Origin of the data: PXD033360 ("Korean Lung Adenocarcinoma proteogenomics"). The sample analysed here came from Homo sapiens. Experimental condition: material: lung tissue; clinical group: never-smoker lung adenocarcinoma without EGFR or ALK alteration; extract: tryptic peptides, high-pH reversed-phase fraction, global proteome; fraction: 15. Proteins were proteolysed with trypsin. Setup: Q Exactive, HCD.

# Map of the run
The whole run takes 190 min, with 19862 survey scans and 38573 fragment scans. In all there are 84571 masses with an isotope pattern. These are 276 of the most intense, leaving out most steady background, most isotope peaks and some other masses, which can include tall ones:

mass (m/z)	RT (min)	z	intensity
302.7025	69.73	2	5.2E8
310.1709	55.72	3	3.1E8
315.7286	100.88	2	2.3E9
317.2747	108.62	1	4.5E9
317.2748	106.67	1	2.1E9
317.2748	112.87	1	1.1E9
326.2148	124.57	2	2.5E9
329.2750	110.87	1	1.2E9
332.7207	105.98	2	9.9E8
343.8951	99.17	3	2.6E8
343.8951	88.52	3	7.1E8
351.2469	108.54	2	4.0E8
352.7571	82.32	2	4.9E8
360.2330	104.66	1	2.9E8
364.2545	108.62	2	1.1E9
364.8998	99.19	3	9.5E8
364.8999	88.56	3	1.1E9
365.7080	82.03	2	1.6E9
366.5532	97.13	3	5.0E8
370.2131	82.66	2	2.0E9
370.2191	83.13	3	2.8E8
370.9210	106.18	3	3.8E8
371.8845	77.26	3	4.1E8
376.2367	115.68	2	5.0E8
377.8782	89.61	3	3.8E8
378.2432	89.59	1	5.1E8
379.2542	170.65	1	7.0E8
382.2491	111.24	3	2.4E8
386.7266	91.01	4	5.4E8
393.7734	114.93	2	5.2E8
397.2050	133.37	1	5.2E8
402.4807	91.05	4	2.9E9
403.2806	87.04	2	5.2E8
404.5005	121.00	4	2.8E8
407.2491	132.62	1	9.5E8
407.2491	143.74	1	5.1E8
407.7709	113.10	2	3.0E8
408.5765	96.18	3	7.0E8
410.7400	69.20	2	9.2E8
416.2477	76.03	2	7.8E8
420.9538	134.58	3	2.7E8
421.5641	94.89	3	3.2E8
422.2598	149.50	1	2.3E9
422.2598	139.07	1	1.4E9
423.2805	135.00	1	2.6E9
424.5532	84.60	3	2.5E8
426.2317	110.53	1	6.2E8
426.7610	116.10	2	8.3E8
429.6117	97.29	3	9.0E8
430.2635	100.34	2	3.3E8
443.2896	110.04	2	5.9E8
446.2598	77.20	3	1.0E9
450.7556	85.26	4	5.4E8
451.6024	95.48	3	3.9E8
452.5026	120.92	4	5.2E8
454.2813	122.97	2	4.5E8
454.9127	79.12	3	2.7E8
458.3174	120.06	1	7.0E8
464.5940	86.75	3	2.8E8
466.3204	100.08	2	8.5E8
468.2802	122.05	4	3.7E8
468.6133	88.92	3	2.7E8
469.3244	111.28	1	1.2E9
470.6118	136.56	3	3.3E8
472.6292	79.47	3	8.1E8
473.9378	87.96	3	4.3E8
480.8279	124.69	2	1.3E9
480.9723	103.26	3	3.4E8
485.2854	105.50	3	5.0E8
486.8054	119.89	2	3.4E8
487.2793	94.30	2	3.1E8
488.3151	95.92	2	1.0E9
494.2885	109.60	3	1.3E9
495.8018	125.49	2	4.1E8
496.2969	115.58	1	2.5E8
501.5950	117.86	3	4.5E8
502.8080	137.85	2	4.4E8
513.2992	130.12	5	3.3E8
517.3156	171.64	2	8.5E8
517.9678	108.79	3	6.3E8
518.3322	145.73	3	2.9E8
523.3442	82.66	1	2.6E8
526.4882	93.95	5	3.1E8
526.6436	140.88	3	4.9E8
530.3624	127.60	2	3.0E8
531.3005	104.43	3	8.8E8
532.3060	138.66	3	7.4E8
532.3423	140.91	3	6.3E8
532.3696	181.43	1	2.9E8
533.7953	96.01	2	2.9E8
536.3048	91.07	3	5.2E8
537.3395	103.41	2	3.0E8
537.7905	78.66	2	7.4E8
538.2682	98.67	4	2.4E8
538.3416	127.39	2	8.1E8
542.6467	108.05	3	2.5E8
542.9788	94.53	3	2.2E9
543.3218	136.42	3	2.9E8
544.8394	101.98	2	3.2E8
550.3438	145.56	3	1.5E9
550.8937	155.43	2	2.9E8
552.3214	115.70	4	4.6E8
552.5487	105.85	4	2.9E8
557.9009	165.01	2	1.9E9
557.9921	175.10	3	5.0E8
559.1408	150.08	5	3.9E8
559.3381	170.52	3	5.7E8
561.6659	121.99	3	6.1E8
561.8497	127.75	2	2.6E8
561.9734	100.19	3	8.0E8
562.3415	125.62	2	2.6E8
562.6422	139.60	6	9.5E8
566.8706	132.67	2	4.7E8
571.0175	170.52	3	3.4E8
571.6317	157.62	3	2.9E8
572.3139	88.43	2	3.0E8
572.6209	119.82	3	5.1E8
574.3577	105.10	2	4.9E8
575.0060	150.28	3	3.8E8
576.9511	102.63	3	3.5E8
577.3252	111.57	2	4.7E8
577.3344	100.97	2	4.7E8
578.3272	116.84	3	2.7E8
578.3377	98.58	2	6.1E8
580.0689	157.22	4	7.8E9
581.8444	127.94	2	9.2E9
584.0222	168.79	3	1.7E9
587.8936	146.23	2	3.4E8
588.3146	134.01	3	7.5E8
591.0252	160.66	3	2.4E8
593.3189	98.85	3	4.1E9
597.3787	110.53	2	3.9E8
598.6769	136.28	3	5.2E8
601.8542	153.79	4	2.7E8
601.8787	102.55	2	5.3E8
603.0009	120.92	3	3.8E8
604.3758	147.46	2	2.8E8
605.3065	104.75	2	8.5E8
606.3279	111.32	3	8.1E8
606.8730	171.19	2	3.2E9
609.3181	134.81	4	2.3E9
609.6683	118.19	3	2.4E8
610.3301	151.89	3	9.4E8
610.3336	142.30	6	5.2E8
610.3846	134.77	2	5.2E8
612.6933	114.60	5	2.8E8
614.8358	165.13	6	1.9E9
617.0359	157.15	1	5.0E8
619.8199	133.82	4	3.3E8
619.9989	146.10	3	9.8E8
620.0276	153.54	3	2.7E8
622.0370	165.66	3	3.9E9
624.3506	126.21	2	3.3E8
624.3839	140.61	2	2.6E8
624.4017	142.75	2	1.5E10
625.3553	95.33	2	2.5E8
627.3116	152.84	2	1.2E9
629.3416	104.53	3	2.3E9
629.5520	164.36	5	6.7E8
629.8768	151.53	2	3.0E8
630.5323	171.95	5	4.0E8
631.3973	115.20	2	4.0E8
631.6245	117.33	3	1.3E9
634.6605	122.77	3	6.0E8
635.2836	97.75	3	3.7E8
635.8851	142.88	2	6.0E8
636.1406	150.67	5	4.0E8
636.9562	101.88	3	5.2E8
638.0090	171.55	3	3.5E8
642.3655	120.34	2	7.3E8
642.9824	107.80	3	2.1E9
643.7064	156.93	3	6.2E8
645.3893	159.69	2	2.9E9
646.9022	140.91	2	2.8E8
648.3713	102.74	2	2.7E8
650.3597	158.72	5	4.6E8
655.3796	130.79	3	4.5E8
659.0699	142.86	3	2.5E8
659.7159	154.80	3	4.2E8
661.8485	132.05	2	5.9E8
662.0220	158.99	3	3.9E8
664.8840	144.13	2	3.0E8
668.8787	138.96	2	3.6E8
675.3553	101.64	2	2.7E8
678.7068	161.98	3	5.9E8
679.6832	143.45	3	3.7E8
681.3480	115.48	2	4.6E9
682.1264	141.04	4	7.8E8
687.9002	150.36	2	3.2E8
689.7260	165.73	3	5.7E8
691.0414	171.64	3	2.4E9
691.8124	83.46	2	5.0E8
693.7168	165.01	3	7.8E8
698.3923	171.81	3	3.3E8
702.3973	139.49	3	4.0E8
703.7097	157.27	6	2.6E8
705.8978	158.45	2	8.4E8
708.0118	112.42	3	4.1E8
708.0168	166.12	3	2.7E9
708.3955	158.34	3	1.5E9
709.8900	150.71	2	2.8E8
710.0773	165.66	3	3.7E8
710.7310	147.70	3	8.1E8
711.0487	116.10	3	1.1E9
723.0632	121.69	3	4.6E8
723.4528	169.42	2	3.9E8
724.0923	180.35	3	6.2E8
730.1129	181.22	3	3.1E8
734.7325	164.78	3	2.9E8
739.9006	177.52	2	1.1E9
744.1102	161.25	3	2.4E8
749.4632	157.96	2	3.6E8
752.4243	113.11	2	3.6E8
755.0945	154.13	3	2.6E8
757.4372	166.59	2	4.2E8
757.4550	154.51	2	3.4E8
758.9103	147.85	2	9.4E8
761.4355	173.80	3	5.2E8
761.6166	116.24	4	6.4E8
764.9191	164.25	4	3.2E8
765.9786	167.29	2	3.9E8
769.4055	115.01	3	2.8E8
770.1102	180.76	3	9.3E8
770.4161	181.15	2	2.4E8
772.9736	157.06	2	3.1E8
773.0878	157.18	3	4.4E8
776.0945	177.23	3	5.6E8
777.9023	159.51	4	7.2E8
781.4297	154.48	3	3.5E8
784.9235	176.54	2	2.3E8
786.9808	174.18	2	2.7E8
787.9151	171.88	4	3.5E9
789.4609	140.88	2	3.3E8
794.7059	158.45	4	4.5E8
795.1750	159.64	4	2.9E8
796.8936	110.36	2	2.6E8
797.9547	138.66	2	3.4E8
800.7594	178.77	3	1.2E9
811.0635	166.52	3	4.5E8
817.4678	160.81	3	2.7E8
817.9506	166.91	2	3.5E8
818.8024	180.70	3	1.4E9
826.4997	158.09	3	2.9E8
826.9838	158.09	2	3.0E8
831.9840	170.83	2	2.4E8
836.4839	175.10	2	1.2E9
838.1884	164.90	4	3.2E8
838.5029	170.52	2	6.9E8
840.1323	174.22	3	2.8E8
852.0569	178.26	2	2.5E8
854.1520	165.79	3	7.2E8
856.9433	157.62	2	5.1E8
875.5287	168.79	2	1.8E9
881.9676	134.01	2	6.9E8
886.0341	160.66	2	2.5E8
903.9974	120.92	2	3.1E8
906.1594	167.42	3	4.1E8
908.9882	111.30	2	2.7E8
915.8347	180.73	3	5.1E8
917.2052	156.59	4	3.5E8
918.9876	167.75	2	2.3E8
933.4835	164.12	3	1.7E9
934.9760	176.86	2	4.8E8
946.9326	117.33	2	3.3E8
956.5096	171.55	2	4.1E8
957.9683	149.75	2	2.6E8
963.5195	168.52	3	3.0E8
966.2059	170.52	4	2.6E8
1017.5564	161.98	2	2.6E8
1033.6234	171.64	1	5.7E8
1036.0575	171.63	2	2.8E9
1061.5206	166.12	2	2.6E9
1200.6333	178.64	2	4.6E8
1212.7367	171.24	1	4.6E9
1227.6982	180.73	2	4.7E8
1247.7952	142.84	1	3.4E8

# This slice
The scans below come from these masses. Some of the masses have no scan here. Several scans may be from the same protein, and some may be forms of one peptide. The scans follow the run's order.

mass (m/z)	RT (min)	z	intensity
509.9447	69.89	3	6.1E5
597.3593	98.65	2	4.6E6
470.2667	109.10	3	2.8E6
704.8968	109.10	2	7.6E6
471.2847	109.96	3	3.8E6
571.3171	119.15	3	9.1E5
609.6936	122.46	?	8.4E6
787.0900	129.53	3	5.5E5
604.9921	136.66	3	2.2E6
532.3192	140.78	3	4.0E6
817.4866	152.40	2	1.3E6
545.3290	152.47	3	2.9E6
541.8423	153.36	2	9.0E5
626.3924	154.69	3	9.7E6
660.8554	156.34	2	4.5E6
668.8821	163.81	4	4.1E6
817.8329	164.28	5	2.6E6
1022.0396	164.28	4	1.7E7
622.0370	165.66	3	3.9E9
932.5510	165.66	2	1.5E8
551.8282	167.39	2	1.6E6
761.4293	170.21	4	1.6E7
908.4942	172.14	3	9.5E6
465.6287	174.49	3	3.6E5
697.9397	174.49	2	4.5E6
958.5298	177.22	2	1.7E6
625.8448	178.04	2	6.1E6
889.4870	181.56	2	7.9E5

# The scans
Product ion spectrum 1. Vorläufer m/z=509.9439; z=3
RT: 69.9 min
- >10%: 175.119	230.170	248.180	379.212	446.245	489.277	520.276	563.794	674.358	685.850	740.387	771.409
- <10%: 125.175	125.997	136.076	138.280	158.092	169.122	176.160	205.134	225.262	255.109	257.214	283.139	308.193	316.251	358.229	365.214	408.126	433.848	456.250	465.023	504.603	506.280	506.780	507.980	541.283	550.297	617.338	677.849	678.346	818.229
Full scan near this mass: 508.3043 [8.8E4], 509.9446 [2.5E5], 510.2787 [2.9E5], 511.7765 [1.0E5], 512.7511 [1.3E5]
Top candidate: (+229.16)-QRENPGQSLNR
Est. probability: 0.99
Protein: Homeobox protein cut-like 1 (CUX1, P39880)
Assignments:
ion	m/z
y1	175.119
y4	489.277
y5	617.338
y6	674.358
y7	771.409
b1	358.229
b4++	379.212
b6++	456.250
b7++	520.276
b8++	563.794
y1-NH3	158.092
b4-NH3	740.387
int(PGQ)	283.139
intact tag	230.170

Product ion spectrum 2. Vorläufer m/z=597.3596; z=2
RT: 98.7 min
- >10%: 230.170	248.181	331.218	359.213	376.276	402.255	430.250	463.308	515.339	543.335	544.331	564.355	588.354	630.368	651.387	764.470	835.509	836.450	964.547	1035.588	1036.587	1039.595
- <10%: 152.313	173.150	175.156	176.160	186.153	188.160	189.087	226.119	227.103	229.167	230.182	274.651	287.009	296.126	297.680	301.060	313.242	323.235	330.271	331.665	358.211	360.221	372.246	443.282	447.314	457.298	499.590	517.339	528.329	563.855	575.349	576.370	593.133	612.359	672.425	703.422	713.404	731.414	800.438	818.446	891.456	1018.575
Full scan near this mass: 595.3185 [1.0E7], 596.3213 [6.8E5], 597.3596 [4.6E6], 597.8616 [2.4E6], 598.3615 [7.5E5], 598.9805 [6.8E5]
Top candidate: (+229.16)-EAISTSK(+229.16)
Est. probability: 0.99
Protein: Synaptosomal-associated protein 29 (SNAP29, O95721)
Assignments:
ion	m/z
y1	376.276
y2	463.308
y3	564.355
y4	651.387
y5	764.470
y6	835.509
b1	359.213
b2	430.250
b3	543.335
b4	630.368
b5	731.414
b6	818.446
b4-H2O	612.359
b5-H2O	713.404
b6-H2O	800.438
a1	331.218
a2	402.255
a3	515.339
a5	703.422
precursor-H2O++	588.354
int(ST)	189.087
intact tag	230.170

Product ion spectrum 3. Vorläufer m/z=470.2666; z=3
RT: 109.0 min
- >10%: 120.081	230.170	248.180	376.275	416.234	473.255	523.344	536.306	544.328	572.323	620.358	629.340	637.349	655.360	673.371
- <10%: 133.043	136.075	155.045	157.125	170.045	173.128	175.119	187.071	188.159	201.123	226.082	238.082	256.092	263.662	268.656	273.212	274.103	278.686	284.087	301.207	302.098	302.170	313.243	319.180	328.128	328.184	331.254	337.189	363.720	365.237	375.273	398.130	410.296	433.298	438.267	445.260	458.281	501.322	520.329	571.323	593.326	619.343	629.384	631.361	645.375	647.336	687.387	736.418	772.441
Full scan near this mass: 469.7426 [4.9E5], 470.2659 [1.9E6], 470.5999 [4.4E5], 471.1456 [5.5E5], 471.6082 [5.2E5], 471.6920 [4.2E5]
Top candidate: (+229.16)-ADGVTVTC(+57.02)K(+229.16)
Est. probability: 0.99
Protein: Nectin-2 (NECTIN2, Q92692)
Assignments:
ion	m/z
y1	376.275
y2	536.306
y2++	268.656
y3	637.349
y3++	319.180
y4	736.418
b1	301.207
b2	416.234
b3	473.255
b4	572.323
b5	673.371
b6	772.441
y3-H2O	619.343
b5-H2O	655.360
a1	273.212
a3	445.260
a4	544.328
a5	645.375
int(VT-CO)	173.128
int(VT)	201.123
int(TVT)	302.170
imm. C(cam)	133.043
intact tag	230.170

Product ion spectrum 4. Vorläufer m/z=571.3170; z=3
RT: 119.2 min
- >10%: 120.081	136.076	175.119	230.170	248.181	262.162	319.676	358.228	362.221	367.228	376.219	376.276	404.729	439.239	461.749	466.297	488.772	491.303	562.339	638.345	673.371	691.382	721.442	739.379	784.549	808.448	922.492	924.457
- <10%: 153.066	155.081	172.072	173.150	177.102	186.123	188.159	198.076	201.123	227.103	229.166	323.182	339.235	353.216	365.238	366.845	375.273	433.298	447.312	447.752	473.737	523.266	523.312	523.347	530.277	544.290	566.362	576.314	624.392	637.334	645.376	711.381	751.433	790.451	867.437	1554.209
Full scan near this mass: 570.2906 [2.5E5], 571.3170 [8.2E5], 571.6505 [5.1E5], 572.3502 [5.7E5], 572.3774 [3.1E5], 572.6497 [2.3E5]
Top candidate: (+229.16)-HVGDLGNVT(+27.99)ADK(+229.16)
Est. probability: 0.90
Protein: Superoxide dismutase [Cu-Zn] (SOD1, P00441)
Assignments:
ion	m/z
y1	376.276
y2	491.303
y3	562.339
y4	691.382
y5	790.451
b1	367.228
b2	466.297
b3++	262.162
b4	638.345
b4++	319.676
b5	751.433
b5++	376.219
b6	808.448
b6++	404.729
b7	922.492
b7++	461.749
y4-H2O	673.371
a1	339.235
int(GN)	172.072
intact tag	230.170

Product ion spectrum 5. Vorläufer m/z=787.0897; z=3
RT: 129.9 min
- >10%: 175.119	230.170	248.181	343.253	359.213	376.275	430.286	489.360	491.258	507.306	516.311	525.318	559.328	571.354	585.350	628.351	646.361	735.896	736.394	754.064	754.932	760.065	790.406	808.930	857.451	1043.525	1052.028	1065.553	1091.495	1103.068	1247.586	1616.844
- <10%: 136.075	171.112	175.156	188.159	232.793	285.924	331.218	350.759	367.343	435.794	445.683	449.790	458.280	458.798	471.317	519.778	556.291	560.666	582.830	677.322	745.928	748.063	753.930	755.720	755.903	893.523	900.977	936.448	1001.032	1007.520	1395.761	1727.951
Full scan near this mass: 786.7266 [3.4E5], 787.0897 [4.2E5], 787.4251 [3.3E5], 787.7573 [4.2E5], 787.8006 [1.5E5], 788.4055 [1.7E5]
Top candidate: (+229.16)-EVTSPPPEEDRFQELK(+229.16)
Est. probability: 0.99
Protein: BLOC-2 complex member HPS5 (HPS5, Q9UPZ3)
Assignments:
ion	m/z
y1	376.275
y2	489.360
y5	893.523
y6++	525.318
y7++	582.830
y11	1616.844
y11++	808.930
y12++	857.451
y13++	900.977
y15++	1001.032
b1	359.213
b2	458.280
b3	559.328
b4	646.361
y6-H2O++	516.311
b4-H2O	628.351
a1	331.218
a2	430.286
intact tag	230.170

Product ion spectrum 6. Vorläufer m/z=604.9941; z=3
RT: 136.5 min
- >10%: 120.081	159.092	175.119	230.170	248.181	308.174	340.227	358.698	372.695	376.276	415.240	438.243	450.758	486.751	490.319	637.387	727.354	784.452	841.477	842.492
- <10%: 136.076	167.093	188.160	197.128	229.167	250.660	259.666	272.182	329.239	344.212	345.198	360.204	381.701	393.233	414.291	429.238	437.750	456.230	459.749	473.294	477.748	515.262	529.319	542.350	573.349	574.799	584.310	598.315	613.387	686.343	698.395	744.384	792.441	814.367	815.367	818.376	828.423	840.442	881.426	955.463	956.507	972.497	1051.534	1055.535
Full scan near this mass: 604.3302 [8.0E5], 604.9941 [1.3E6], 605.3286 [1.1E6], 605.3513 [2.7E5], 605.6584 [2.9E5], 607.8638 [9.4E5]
Top candidate: (+229.16)-NRDELN(+0.98)GFFNK(+229.16)
Est. probability: 0.99
Protein: Thromboxane-A synthase (TBXAS1, P24557)
Assignments:
ion	m/z
y1	376.276
y2	490.319
y3	637.387
y4	784.452
y5	841.477
y6	956.507
b1	344.212
b2++	250.660
b3++	308.174
b4	744.384
b4++	372.695
b5++	429.238
b6	972.497
b6++	486.751
b7++	515.262
y2-NH3	473.294
b3-NH3	598.315
b4-NH3	727.354
b5-NH3	840.442
b6-NH3	955.463
b6-H2O++	477.748
imm. F	120.081
intact tag	230.170

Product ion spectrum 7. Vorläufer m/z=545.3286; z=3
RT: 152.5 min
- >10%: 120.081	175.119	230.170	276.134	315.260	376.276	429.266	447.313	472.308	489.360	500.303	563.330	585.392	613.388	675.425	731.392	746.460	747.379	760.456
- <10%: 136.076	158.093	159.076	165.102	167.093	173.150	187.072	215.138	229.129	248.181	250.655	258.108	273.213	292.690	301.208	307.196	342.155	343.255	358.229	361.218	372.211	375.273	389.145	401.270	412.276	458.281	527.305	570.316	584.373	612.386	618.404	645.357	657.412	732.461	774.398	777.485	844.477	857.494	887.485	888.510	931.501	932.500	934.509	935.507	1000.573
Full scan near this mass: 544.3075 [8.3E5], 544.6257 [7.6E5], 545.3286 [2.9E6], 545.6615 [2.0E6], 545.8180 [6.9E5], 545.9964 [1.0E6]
Top candidate: (+229.16)-AQALFQAGELK(+229.16)
Est. probability: 0.99
Protein: Annexin A5 (ANXA5, P08758)
Assignments:
ion	m/z
y1	376.276
y2	489.360
y3	618.404
y4	675.425
y5	746.460
b1	301.208
b2	429.266
b3	500.303
b4	613.388
b5	760.456
b6	888.510
y4-H2O	657.412
y6-NH3	857.494
a1	273.213
a2	401.270
a3	472.308
a4	585.392
a5	732.461
int(GE-CO)	159.076
int(GE)	187.072
int(AGE)	258.108
int(FQ)	276.134
imm. F	120.081
intact tag	230.170

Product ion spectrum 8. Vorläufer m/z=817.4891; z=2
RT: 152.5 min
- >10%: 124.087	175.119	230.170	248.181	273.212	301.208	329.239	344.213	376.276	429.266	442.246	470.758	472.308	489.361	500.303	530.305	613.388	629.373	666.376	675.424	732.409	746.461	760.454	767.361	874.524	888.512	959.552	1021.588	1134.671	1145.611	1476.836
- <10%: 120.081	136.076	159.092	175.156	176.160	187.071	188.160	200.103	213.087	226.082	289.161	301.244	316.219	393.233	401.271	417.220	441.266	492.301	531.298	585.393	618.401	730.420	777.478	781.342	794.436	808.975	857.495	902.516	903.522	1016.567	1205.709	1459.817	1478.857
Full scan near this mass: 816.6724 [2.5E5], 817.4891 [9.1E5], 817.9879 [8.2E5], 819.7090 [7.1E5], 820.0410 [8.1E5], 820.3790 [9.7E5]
Same neutral mass as scan 7, at another charge and at about the same time. Recurring here: that scan's b4, b5, b6, y1, y2, y3, y4 and y5.
Top candidate: (+229.16)-AQALFQAGELK(+229.16)
Est. probability: 0.99
Protein: Annexin A5 (ANXA5, P08758)
Assignments:
ion	m/z
y1	376.276
y2	489.361
y3	618.401
y4	675.424
y5	746.461
y6	874.524
y7	1021.588
y8	1134.671
y9	1205.709
b1	301.208
b2	429.266
b3	500.303
b4	613.388
b5	760.454
b6	888.512
b7	959.552
b8	1016.567
b9	1145.611
y6-NH3	857.495
a1	273.212
a2	401.271
a3	472.308
a4	585.393
precursor-NH3++	808.975
int(GE)	187.071
int(QA)	200.103
imm. F	120.081
intact tag	230.170

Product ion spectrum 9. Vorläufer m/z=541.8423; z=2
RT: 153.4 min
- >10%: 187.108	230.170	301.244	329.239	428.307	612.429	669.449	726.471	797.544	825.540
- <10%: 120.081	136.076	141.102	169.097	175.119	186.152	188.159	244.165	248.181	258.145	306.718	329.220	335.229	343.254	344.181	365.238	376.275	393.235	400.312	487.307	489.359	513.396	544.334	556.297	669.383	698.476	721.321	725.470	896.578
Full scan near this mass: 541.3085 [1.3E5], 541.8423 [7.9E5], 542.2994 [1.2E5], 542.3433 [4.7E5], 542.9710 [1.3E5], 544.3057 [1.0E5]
Top candidate: (+229.16)-VVLAGGVAPA
Est. probability: 0.99
Protein: Fermitin family homolog 3 (FERMT3, Q86UX7)
Assignments:
ion	m/z
y2	187.108
y3	258.145
b1	329.239
b2	428.307
b4	612.429
b5	669.449
b6	726.471
b7	825.540
b8	896.578
y2-H2O	169.097
a1	301.244
a2	400.312
a3	513.396
a6	698.476
a7	797.544
intact tag	230.170

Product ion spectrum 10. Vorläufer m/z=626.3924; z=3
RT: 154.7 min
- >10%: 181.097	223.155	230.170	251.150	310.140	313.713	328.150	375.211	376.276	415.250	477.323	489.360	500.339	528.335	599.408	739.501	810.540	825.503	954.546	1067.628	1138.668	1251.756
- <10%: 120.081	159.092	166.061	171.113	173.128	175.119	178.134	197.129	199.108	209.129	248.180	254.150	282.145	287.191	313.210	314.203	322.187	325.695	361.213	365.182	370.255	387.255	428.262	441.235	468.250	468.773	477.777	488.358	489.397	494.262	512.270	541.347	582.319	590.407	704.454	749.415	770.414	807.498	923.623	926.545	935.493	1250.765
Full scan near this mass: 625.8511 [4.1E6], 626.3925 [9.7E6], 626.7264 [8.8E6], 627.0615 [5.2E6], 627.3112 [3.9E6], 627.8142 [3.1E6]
Top candidate: (+229.16)-GQIVPTELALHLK(+229.16)
Est. probability: 0.99
Protein: BLOC-2 complex member HPS3 (HPS3, Q969F9)
Assignments:
ion	m/z
y1	376.276
y2	489.360
y3++	313.713
y4	739.501
y4++	370.255
y5	810.540
y6	923.623
y9	1250.765
b1	287.191
b2	415.250
b3	528.335
b6	825.503
b7	954.546
b8	1067.628
b9	1138.668
b10	1251.756
b6-H2O	807.498
a2	387.255
a3	500.339
a7	926.545
int(PT-CO)	171.113
int(PT-H2O)	181.097
int(VP)	197.129
int(PT)	199.108
int(LH-CO)	223.155
int(LH)	251.150
int(PTE-H2O)	310.140
int(ALH)	322.187
int(PTE)	328.150
int(PTEL)	441.235
int(PTELA)	512.270
intact tag	230.170

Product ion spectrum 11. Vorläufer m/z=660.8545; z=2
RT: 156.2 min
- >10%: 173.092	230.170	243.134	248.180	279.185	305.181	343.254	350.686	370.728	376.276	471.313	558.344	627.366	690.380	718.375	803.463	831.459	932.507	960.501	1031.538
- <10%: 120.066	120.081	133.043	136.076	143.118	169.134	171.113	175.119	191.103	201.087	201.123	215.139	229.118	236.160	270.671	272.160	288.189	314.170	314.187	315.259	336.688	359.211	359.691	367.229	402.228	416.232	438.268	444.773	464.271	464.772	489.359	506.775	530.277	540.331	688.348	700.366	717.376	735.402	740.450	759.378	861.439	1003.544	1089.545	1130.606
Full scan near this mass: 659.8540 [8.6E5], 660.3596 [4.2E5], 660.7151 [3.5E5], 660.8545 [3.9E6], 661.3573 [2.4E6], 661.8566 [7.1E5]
Top candidate: (+229.16)-LQSC(+57.02)LEAVAT
Est. probability: 0.99
Protein: Protein ENL (MLLT1, Q03111)
Assignments:
ion	m/z
y1	120.066
y2	191.103
b1	343.254
b2	471.313
b3	558.344
b4	718.375
b5	831.459
b6	960.501
b7	1031.538
b8	1130.606
y2-H2O	173.092
y3-H2O	272.160
b3-H2O	540.331
b4-H2O	700.366
a1	315.259
a4	690.380
a5	803.463
a6	932.507
a7	1003.544
int(AV-CO)	143.118
int(AV)	171.113
int(EA)	201.087
int(LE-CO)	215.139
int(LE)	243.134
int(LEA)	314.170
imm. C(cam)	133.043
intact tag	230.170

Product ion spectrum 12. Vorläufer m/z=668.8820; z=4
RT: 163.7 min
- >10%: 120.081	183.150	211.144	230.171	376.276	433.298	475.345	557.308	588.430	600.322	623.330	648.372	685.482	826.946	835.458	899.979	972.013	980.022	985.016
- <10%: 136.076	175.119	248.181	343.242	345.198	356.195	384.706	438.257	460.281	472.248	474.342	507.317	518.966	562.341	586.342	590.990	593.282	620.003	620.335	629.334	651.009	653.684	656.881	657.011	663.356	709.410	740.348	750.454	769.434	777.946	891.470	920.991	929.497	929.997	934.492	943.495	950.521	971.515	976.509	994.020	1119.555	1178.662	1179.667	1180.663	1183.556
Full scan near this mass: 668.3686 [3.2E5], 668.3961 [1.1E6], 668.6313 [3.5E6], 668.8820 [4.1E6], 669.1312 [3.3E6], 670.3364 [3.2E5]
Top candidate: (+229.16)-DRLSQVLRDLEDESTPIVK(+229.16) as its M+1 isotope
Est. probability: 0.99
Protein: Endoplasmic reticulum transmembrane helix translocase (ATP13A1, Q9HD20)
Assignments:
ion	m/z
y1	376.276
y2	475.345
y3	588.430
y4	685.482
y4++	343.242
b1	345.198
b9++	656.881
b9+++	438.257
b11++	777.946
b11+++	518.966
b12++	835.458
b12+++	557.308
b13++	899.979
b13+++	600.322
b14++	943.495
b14+++	629.334
b15++	994.020
b9-NH3++	648.372
b11-NH3++	769.434
b12-NH3++	826.946
b13-NH3++	891.470
b14-H2O++	934.492
b15-H2O++	985.016
int(PI-CO)	183.150
int(PI)	211.144
intact tag	230.171

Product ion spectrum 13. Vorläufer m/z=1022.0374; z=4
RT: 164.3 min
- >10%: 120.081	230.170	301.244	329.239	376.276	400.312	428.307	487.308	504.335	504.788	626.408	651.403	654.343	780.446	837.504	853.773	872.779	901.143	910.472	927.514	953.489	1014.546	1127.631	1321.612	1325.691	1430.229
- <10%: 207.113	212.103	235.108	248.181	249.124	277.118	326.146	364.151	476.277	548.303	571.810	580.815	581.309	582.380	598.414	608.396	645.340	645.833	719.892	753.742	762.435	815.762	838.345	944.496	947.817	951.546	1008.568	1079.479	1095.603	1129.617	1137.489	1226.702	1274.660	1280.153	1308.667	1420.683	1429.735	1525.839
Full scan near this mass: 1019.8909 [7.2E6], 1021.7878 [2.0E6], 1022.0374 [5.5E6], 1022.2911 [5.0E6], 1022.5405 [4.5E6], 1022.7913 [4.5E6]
Top candidate: (+229.16)-VVPTPNNGSTELVALHRNEGEDGLEVLSFEFQK(+229.16) as its M+1 isotope
Est. probability: 0.75
Competing matches: (+229.16)-VVPTPNNGSTELVALHRN(+0.98)EGEDGLEVLSFEFQK(+229.16) (confidence 0.10)
Protein: Endoplasmic reticulum transmembrane helix translocase (ATP13A1, Q9HD20)
Assignments for the leading candidate:
ion	m/z
y1	376.276
y2	504.335
y3	651.403
y4	780.446
y5	927.514
y6	1014.546
y7	1127.631
y8	1226.702
y11	1525.839
b1	329.239
b2	428.307
b4	626.408
b6	837.504
b7	951.546
b8	1008.568
b9	1095.603
b11	1325.691
b19++	1129.617
b22++	1280.153
b22+++	853.773
b23++	1308.667
b23+++	872.779
b24+++	910.472
b25++	1429.735
b25+++	953.489
y2-NH3	487.308
y4-H2O	762.435
b4-H2O	608.396
a1	301.244
a2	400.312
a4	598.414
int(SF-CO)	207.113
int(PN)	212.103
int(SF)	235.108
int(FE-CO)	249.124
int(FE)	277.118
int(PNN)	326.146
int(SFE)	364.151
imm. F	120.081
intact tag	230.170
b25++ isotope	1430.229

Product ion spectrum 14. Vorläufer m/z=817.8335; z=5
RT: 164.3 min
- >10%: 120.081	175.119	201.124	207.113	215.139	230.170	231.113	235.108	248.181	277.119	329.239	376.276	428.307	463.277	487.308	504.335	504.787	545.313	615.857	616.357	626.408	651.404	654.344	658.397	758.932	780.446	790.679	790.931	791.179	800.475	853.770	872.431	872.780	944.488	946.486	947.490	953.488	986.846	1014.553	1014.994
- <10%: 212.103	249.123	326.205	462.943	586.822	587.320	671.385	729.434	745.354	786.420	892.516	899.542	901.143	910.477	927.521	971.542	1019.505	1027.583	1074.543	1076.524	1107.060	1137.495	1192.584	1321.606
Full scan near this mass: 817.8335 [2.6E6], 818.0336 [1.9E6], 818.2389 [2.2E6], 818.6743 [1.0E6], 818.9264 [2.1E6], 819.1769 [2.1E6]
Top candidate: (+229.16)-VVPTPNNGSTELVALHRNEGEDGLEVLSFEFQK(+229.16) as its M+1 isotope
Est. probability: 0.80
Protein: Endoplasmic reticulum transmembrane helix translocase (ATP13A1, Q9HD20), if the peptide is right
Assignments:
ion	m/z
y1	376.276
y2	504.335
y3	651.404
y3++	326.205
y4	780.446
y5	927.521
y6	1014.553
b1	329.239
b2	428.307
b4	626.408
b22+++	853.770
b23+++	872.780
b24+++	910.477
b25+++	953.488
y2-NH3	487.308
int(LS)	201.124
int(SF-CO)	207.113
int(PN)	212.103
int(SF)	235.108
int(FE-CO)	249.123
int(FE)	277.119
imm. F	120.081
intact tag	230.170

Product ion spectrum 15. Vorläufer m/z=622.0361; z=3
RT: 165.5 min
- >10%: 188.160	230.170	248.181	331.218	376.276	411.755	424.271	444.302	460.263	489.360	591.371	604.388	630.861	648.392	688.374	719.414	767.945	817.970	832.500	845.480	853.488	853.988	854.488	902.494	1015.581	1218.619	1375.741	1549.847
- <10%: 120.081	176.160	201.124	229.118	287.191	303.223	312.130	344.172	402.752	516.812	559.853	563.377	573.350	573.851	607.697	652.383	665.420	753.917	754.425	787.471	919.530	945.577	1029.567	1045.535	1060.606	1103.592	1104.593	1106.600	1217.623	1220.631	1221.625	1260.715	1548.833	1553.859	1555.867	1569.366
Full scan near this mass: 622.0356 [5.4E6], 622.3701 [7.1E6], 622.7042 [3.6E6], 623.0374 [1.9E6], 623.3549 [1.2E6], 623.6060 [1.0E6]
Top candidate: (+229.16)-TLFGRDLLDDLK(+229.16)
Est. probability: 0.99
Protein: Annexin A5 (ANXA5, P08758)
Assignments:
ion	m/z
y1	376.276
y2	489.360
y3	604.388
y4	719.414
y5	832.500
y6	945.577
y7	1060.606
b1	331.218
b2	444.302
b3	591.371
b4	648.392
b5++	402.752
b6++	460.263
b8++	573.350
b9	1260.715
b9++	630.861
b10	1375.741
b10++	688.374
b5-NH3	787.471
b6-NH3	902.494
b7-NH3	1015.581
a1	303.223
a3	563.377
int(DL-CO)	201.124
int(DL)	229.118
imm. F	120.081
intact tag	230.170

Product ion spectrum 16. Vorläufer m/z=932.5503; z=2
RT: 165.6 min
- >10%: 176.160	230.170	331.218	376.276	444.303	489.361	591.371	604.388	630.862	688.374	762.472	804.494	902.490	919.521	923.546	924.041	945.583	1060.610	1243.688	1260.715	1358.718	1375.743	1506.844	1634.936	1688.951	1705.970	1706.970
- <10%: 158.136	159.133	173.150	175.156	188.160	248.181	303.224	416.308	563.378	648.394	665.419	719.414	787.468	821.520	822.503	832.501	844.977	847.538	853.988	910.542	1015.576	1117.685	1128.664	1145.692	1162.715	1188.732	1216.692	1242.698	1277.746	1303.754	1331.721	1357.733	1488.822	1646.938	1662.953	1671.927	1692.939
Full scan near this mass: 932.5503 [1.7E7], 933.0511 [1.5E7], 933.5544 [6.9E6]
Same neutral mass as scan 15, in a different charge state and at about the same time. Recurring here: scan 15's b10++, y1, y2, y3, y4, y5, y6 and y7.
Top candidate: (+229.16)-TLFGRDLLDDLK(+229.16)
Est. probability: 0.99
Protein: Annexin A5 (ANXA5, P08758)
Assignments:
ion	m/z
y1	376.276
y2	489.361
y3	604.388
y4	719.414
y5	832.501
y6	945.583
y7	1060.610
b1	331.218
b2	444.303
b3	591.371
b4	648.394
b5	804.494
b6	919.521
b8	1145.692
b9	1260.715
b9++	630.862
b10	1375.743
b10++	688.374
b11	1488.822
b5-NH3	787.468
b6-NH3	902.490
b7-NH3	1015.576
b8-NH3	1128.664
b9-H2O	1242.698
b9-NH3	1243.688
b10-H2O	1357.733
b10-NH3	1358.718
a1	303.224
a2	416.308
a3	563.378
precursor-H2O++	923.546
precursor-NH3++	924.041
intact tag	230.170

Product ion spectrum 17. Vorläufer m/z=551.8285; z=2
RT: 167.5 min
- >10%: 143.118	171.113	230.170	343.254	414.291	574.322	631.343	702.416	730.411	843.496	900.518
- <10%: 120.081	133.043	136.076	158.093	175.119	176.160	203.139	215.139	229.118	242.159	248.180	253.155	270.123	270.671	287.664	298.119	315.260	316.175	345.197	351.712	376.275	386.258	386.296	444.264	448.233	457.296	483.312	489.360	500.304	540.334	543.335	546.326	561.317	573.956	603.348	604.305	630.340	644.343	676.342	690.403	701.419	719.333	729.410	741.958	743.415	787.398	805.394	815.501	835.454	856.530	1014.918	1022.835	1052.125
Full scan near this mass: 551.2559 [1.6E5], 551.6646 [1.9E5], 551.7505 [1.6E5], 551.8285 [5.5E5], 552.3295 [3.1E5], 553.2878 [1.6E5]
Top candidate: (+229.16)-LAC(+57.02)GVIGIA
Est. probability: 0.99
Protein: Superoxide dismutase [Cu-Zn] (SOD1, P00441)
Assignments:
ion	m/z
y2	203.139
b1	343.254
b2	414.291
b3	574.322
b4	631.343
b5	730.411
b6	843.496
b7	900.518
a1	315.260
a2	386.296
a3	546.326
a4	603.348
a5	702.416
a6	815.501
int(IG-CO)	143.118
int(IG)	171.113
imm. C(cam)	133.043
intact tag	230.170

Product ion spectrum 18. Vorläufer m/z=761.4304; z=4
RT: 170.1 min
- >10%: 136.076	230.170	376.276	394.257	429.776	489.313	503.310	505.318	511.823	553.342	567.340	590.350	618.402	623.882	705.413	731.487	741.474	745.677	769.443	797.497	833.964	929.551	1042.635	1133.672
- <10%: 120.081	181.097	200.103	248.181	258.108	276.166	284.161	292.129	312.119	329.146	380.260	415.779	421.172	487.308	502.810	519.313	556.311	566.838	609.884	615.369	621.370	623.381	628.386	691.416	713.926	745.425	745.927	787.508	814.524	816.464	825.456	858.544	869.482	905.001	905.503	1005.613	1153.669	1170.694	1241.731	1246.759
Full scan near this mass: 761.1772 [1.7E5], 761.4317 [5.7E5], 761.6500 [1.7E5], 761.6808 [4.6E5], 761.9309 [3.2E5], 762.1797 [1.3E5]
Top candidate: (+229.16)-K(+229.16)AEAFQLYQEAAQLDM(+15.99)LLEK(+229.16)
Est. probability: 0.90
Protein: Flotillin-1 (FLOT1, O75955)
Assignments:
ion	m/z
y1	376.276
y2	505.318
y3	618.402
y4	731.487
b3	787.508
b3++	394.257
b4	858.544
b4++	429.776
b5	1005.613
b5++	503.310
b6	1133.672
b6++	567.340
b7	1246.759
b7++	623.882
b8++	705.413
b9++	769.443
b10++	833.964
b11++	869.482
b12++	905.001
y2-H2O	487.308
y5-CH4SO	814.524
y6-CH4SO	929.551
y7-CH4SO	1042.635
y8-CH4SO	1170.694
y9-CH4SO	1241.731
b7-NH3++	615.369
b10-NH3++	825.456
precursor-CH4SO++++	745.425
int(AQ)	200.103
int(QE)	258.108
int(YQ)	292.129
int(QEA)	329.146
int(YQE)	421.172
imm. F	120.081
imm. Y	136.076
intact tag	230.170
precursor-CH4SO++++ isotope	745.677
precursor-CH4SO++++ 2nd isotope	745.927
b12++ isotope	905.503

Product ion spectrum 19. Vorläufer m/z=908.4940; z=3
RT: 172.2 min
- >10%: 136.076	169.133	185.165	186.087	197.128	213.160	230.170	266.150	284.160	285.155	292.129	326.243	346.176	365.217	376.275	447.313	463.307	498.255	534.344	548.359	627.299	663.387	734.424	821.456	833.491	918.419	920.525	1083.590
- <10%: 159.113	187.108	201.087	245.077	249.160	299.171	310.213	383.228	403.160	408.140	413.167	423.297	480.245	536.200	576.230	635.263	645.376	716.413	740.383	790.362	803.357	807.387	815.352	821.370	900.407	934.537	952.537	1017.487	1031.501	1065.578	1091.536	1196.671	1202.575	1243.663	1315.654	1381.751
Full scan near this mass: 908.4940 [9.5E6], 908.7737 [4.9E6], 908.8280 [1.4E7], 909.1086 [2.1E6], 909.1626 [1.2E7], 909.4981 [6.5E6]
Top candidate: VILPVSVDEYQVGQLYSVAEASK(+229.16)
Est. probability: 0.99
Protein: Phosphatidylinositol transfer protein alpha isoform (PITPNA, Q00169)
Assignments:
ion	m/z
y1	376.275
y2	463.307
y3	534.344
y4	663.387
y5	734.424
y6	833.491
y7	920.525
y8	1083.590
y9	1196.671
y11	1381.751
b2	213.160
b3	326.243
b4	423.297
b9	952.537
b11	1243.663
y4-H2O	645.376
y5-H2O	716.413
y8-H2O	1065.578
a2	185.165
int(VS-CO)	159.113
int(PV-CO)	169.133
int(GQ)	186.087
int(VS)	187.108
int(PV)	197.128
int(AE)	201.087
int(DE)	245.077
int(PVS-H2O)	266.150
int(PVS)	284.160
int(QVG)	285.155
int(YQ)	292.129
int(GQL)	299.171
int(LPV)	310.213
int(PVSV)	383.228
int(DEY)	408.140
int(PVSVD)	498.255
int(DEYQ)	536.200
int(PVSVDE)	627.299
imm. Y	136.076
intact tag	230.170

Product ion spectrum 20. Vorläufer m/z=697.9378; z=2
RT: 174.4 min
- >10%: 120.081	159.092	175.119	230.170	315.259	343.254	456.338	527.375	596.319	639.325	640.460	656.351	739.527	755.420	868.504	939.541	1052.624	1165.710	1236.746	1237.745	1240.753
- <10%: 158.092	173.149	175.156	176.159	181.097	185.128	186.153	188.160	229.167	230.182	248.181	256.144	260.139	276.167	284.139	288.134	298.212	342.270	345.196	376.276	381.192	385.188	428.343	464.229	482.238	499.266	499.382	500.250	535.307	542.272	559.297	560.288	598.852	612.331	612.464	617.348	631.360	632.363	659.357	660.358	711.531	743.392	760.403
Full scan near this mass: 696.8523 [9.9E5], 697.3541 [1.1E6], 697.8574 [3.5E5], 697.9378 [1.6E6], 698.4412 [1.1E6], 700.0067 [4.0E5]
Top candidate: (+229.16)-ILALVPPWTR
Est. probability: 0.99
Protein: Elongator complex protein 3 (ELP3, Q9H9T3)
Assignments:
ion	m/z
y1	175.119
y2	276.167
y4	559.297
y5	656.351
y6	755.420
y7	868.504
y8	939.541
y9	1052.624
b1	343.254
b2	456.338
b3	527.375
b4	640.460
b5	739.527
y1-NH3	158.092
y4-NH3	542.272
y5-NH3	639.325
a1	315.259
a2	428.343
a3	499.382
a4	612.464
a5	711.531
int(LA)	185.128
int(PW-CO)	256.144
int(WT-CO)	260.139
int(PW)	284.139
int(WT)	288.134
int(LAL)	298.212
int(PPW)	381.192
int(PWT)	385.188
int(PPWT)	482.238
imm. W	159.092
intact tag	230.170

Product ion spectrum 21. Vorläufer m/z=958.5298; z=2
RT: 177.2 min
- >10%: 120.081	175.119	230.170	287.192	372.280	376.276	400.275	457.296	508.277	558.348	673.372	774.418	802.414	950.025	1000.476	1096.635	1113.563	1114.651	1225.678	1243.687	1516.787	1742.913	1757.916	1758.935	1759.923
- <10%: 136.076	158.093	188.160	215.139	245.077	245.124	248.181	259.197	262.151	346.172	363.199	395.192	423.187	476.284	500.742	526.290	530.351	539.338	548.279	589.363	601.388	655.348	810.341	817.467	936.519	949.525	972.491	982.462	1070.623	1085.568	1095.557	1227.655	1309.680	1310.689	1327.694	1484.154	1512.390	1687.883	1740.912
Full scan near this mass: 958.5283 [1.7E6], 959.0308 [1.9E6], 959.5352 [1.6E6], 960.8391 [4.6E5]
Top candidate: (+229.16)-GLGTDEES(-18.01)ILTLLTSR
Est. probability: 0.45
Competing matches: (+229.16)-GLGTDEE(-18.01)SILTLLTSR (confidence 0.45)
Same sequence; the site is what is uncertain.
Protein: Annexin A5 (ANXA5, P08758)
Assignments for the leading candidate:
ion	m/z
y1	175.119
y2	262.151
y3	363.199
y4	476.284
y5	589.363
y10	1114.651
y11	1243.687
y14	1516.787
b1	287.192
b2	400.275
b3	457.296
b4	558.348
b5	673.372
b6	802.414
b8	1000.476
b9	1113.563
b11	1327.694
y1-NH3	158.093
y2-NH3	245.124
y3-NH3	346.172
y10-H2O	1096.635
y11-H2O	1225.678
b8-H2O	982.462
b9-H2O	1095.557
b11-H2O	1309.680
a1	259.197
a2	372.280
a4	530.351
a6	774.418
a8	972.491
a9	1085.568
precursor-H2O++	949.525
precursor-NH3++	950.025
int(LT)	215.139
int(DE)	245.077
intact tag	230.170
b11-H2O isotope	1310.689

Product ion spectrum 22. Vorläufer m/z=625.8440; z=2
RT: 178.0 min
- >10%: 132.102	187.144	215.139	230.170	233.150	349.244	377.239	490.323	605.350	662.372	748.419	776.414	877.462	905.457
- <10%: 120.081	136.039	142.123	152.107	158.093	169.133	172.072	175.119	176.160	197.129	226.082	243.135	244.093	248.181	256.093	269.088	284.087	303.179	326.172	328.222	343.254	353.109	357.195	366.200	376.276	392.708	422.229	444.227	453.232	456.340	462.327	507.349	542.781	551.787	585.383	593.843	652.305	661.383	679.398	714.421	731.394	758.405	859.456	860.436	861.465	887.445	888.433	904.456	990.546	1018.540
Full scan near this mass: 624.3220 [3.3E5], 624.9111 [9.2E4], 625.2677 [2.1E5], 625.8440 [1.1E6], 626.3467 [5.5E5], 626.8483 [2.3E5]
Top candidate: (+229.16)-FLDGNELTL
Est. probability: 0.99
Protein: Chloride intracellular channel protein 1 (CLIC1, O00299)
Assignments:
ion	m/z
y1	132.102
y2	233.150
b1	377.239
b2	490.323
b3	605.350
b4	662.372
b5	776.414
b6	905.457
b7	1018.540
y2-H2O	215.139
y3-H2O	328.222
b5-H2O	758.405
b6-H2O	887.445
b6-NH3	888.433
a1	349.244
a2	462.327
a5	748.419
a6	877.462
a7	990.546
int(GN)	172.072
int(NE-H2O)	226.082
int(EL)	243.135
int(NE)	244.093
imm. F	120.081
intact tag	230.170

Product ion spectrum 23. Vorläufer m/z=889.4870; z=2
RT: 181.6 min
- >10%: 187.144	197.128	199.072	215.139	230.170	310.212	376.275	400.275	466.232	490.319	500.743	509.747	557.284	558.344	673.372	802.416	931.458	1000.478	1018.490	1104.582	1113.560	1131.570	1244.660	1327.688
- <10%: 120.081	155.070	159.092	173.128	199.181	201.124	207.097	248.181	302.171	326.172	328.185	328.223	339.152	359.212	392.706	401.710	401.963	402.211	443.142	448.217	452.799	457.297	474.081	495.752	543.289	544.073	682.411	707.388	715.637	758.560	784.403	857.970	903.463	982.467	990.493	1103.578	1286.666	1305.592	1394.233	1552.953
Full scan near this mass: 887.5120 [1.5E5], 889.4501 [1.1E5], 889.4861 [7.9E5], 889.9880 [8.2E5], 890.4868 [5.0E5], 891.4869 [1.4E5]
Top candidate: (+229.16)-GLGTDEESILTLLTS
Est. probability: 0.99
Protein: Annexin A5 (ANXA5, P08758)
Assignments:
ion	m/z
y2	207.097
b2	400.275
b3	457.297
b4	558.344
b5	673.372
b6	802.416
b7	931.458
b8	1018.490
b9	1131.570
b10	1244.660
y3-H2O	302.171
b6-H2O	784.403
b8-H2O	1000.478
b9-H2O	1113.560
b11-H2O	1327.688
a7	903.463
a8	990.493
a9	1103.578
int(SI-CO)	173.128
int(LT-CO)	187.144
int(LT-H2O)	197.128
int(SI)	201.124
int(LT)	215.139
int(ILT-H2O)	310.212
int(ILT)	328.223
intact tag	230.170

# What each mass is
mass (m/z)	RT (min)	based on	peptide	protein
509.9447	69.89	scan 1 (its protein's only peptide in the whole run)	(+229.16)-QRENPGQSLNR	CUX1 (rests on one peptide)
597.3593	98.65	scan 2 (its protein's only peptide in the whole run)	(+229.16)-EAISTSK(+229.16)	SNAP29 (rests on one peptide)
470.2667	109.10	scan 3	(+229.16)-ADGVTVTC(+57.02)K(+229.16)	NECTIN2
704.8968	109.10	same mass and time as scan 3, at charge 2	(+229.16)-ADGVTVTC(+57.02)K(+229.16)	NECTIN2
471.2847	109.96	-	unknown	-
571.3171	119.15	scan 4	(+229.16)-HVGDLGNVT(+27.99)ADK(+229.16)	SOD1
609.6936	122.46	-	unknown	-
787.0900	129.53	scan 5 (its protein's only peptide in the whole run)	(+229.16)-EVTSPPPEEDRFQELK(+229.16)	HPS5 (rests on one peptide)
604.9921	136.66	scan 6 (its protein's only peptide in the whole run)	(+229.16)-NRDELN(+0.98)GFFNK(+229.16)	TBXAS1 (rests on one peptide)
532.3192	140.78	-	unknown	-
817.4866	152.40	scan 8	(+229.16)-AQALFQAGELK(+229.16)	ANXA5
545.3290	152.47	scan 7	(+229.16)-AQALFQAGELK(+229.16)	ANXA5
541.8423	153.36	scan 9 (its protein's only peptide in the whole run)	(+229.16)-VVLAGGVAPA	FERMT3 (rests on one peptide)
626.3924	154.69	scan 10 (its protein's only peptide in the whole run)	(+229.16)-GQIVPTELALHLK(+229.16)	HPS3 (rests on one peptide)
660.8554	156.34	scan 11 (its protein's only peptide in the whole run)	(+229.16)-LQSC(+57.02)LEAVAT	MLLT1 (rests on one peptide)
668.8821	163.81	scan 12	(+229.16)-DRLSQVLRDLEDESTPIVK(+229.16) as its M+1 isotope	ATP13A1
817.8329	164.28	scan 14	(+229.16)-VVPTPNNGSTELVALHRNEGEDGLEVLSFEFQK(+229.16) as its M+1 isotope (uncertain)	ATP13A1, if the peptide is right
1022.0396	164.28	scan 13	(+229.16)-VVPTPNNGSTELVALHRNEGEDGLEVLSFEFQK(+229.16) as its M+1 isotope (modification uncertain)	ATP13A1
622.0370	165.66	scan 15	(+229.16)-TLFGRDLLDDLK(+229.16)	ANXA5
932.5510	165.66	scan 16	(+229.16)-TLFGRDLLDDLK(+229.16)	ANXA5
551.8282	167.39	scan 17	(+229.16)-LAC(+57.02)GVIGIA	SOD1
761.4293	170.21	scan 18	(+229.16)-K(+229.16)AEAFQLYQEAAQLDM(+15.99)LLEK(+229.16)	FLOT1
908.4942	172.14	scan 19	VILPVSVDEYQVGQLYSVAEASK(+229.16)	PITPNA
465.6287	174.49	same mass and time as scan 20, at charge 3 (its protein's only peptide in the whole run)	(+229.16)-ILALVPPWTR	ELP3 (rests on one peptide)
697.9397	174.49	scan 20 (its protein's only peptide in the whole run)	(+229.16)-ILALVPPWTR	ELP3 (rests on one peptide)
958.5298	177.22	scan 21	(+229.16)-GLGTDEES(-18.01)ILTLLTSR (site uncertain)	ANXA5
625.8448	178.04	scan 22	(+229.16)-FLDGNELTL	CLIC1
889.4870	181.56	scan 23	(+229.16)-GLGTDEESILTLLTS	ANXA5

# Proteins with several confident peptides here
- Scans 4 and 17: 2 peptides of Superoxide dismutase [Cu-Zn] (SOD1, P00441). These scans cover residues 81-92 and 145-153 of its 154 residues.
- Scans 7, 8, 15, 16, 21 and 23: 4 peptides of Annexin A5 (ANXA5, P08758). These scans cover residues 30-45, 59-70 and 176-186 of its 320 residues.
- Scans 12 and 13: 2 peptides of Endoplasmic reticulum transmembrane helix translocase (ATP13A1, Q9HD20). These scans cover residues 144-176 and 932-950 of its 1204 residues. Scan 14 may belong here too.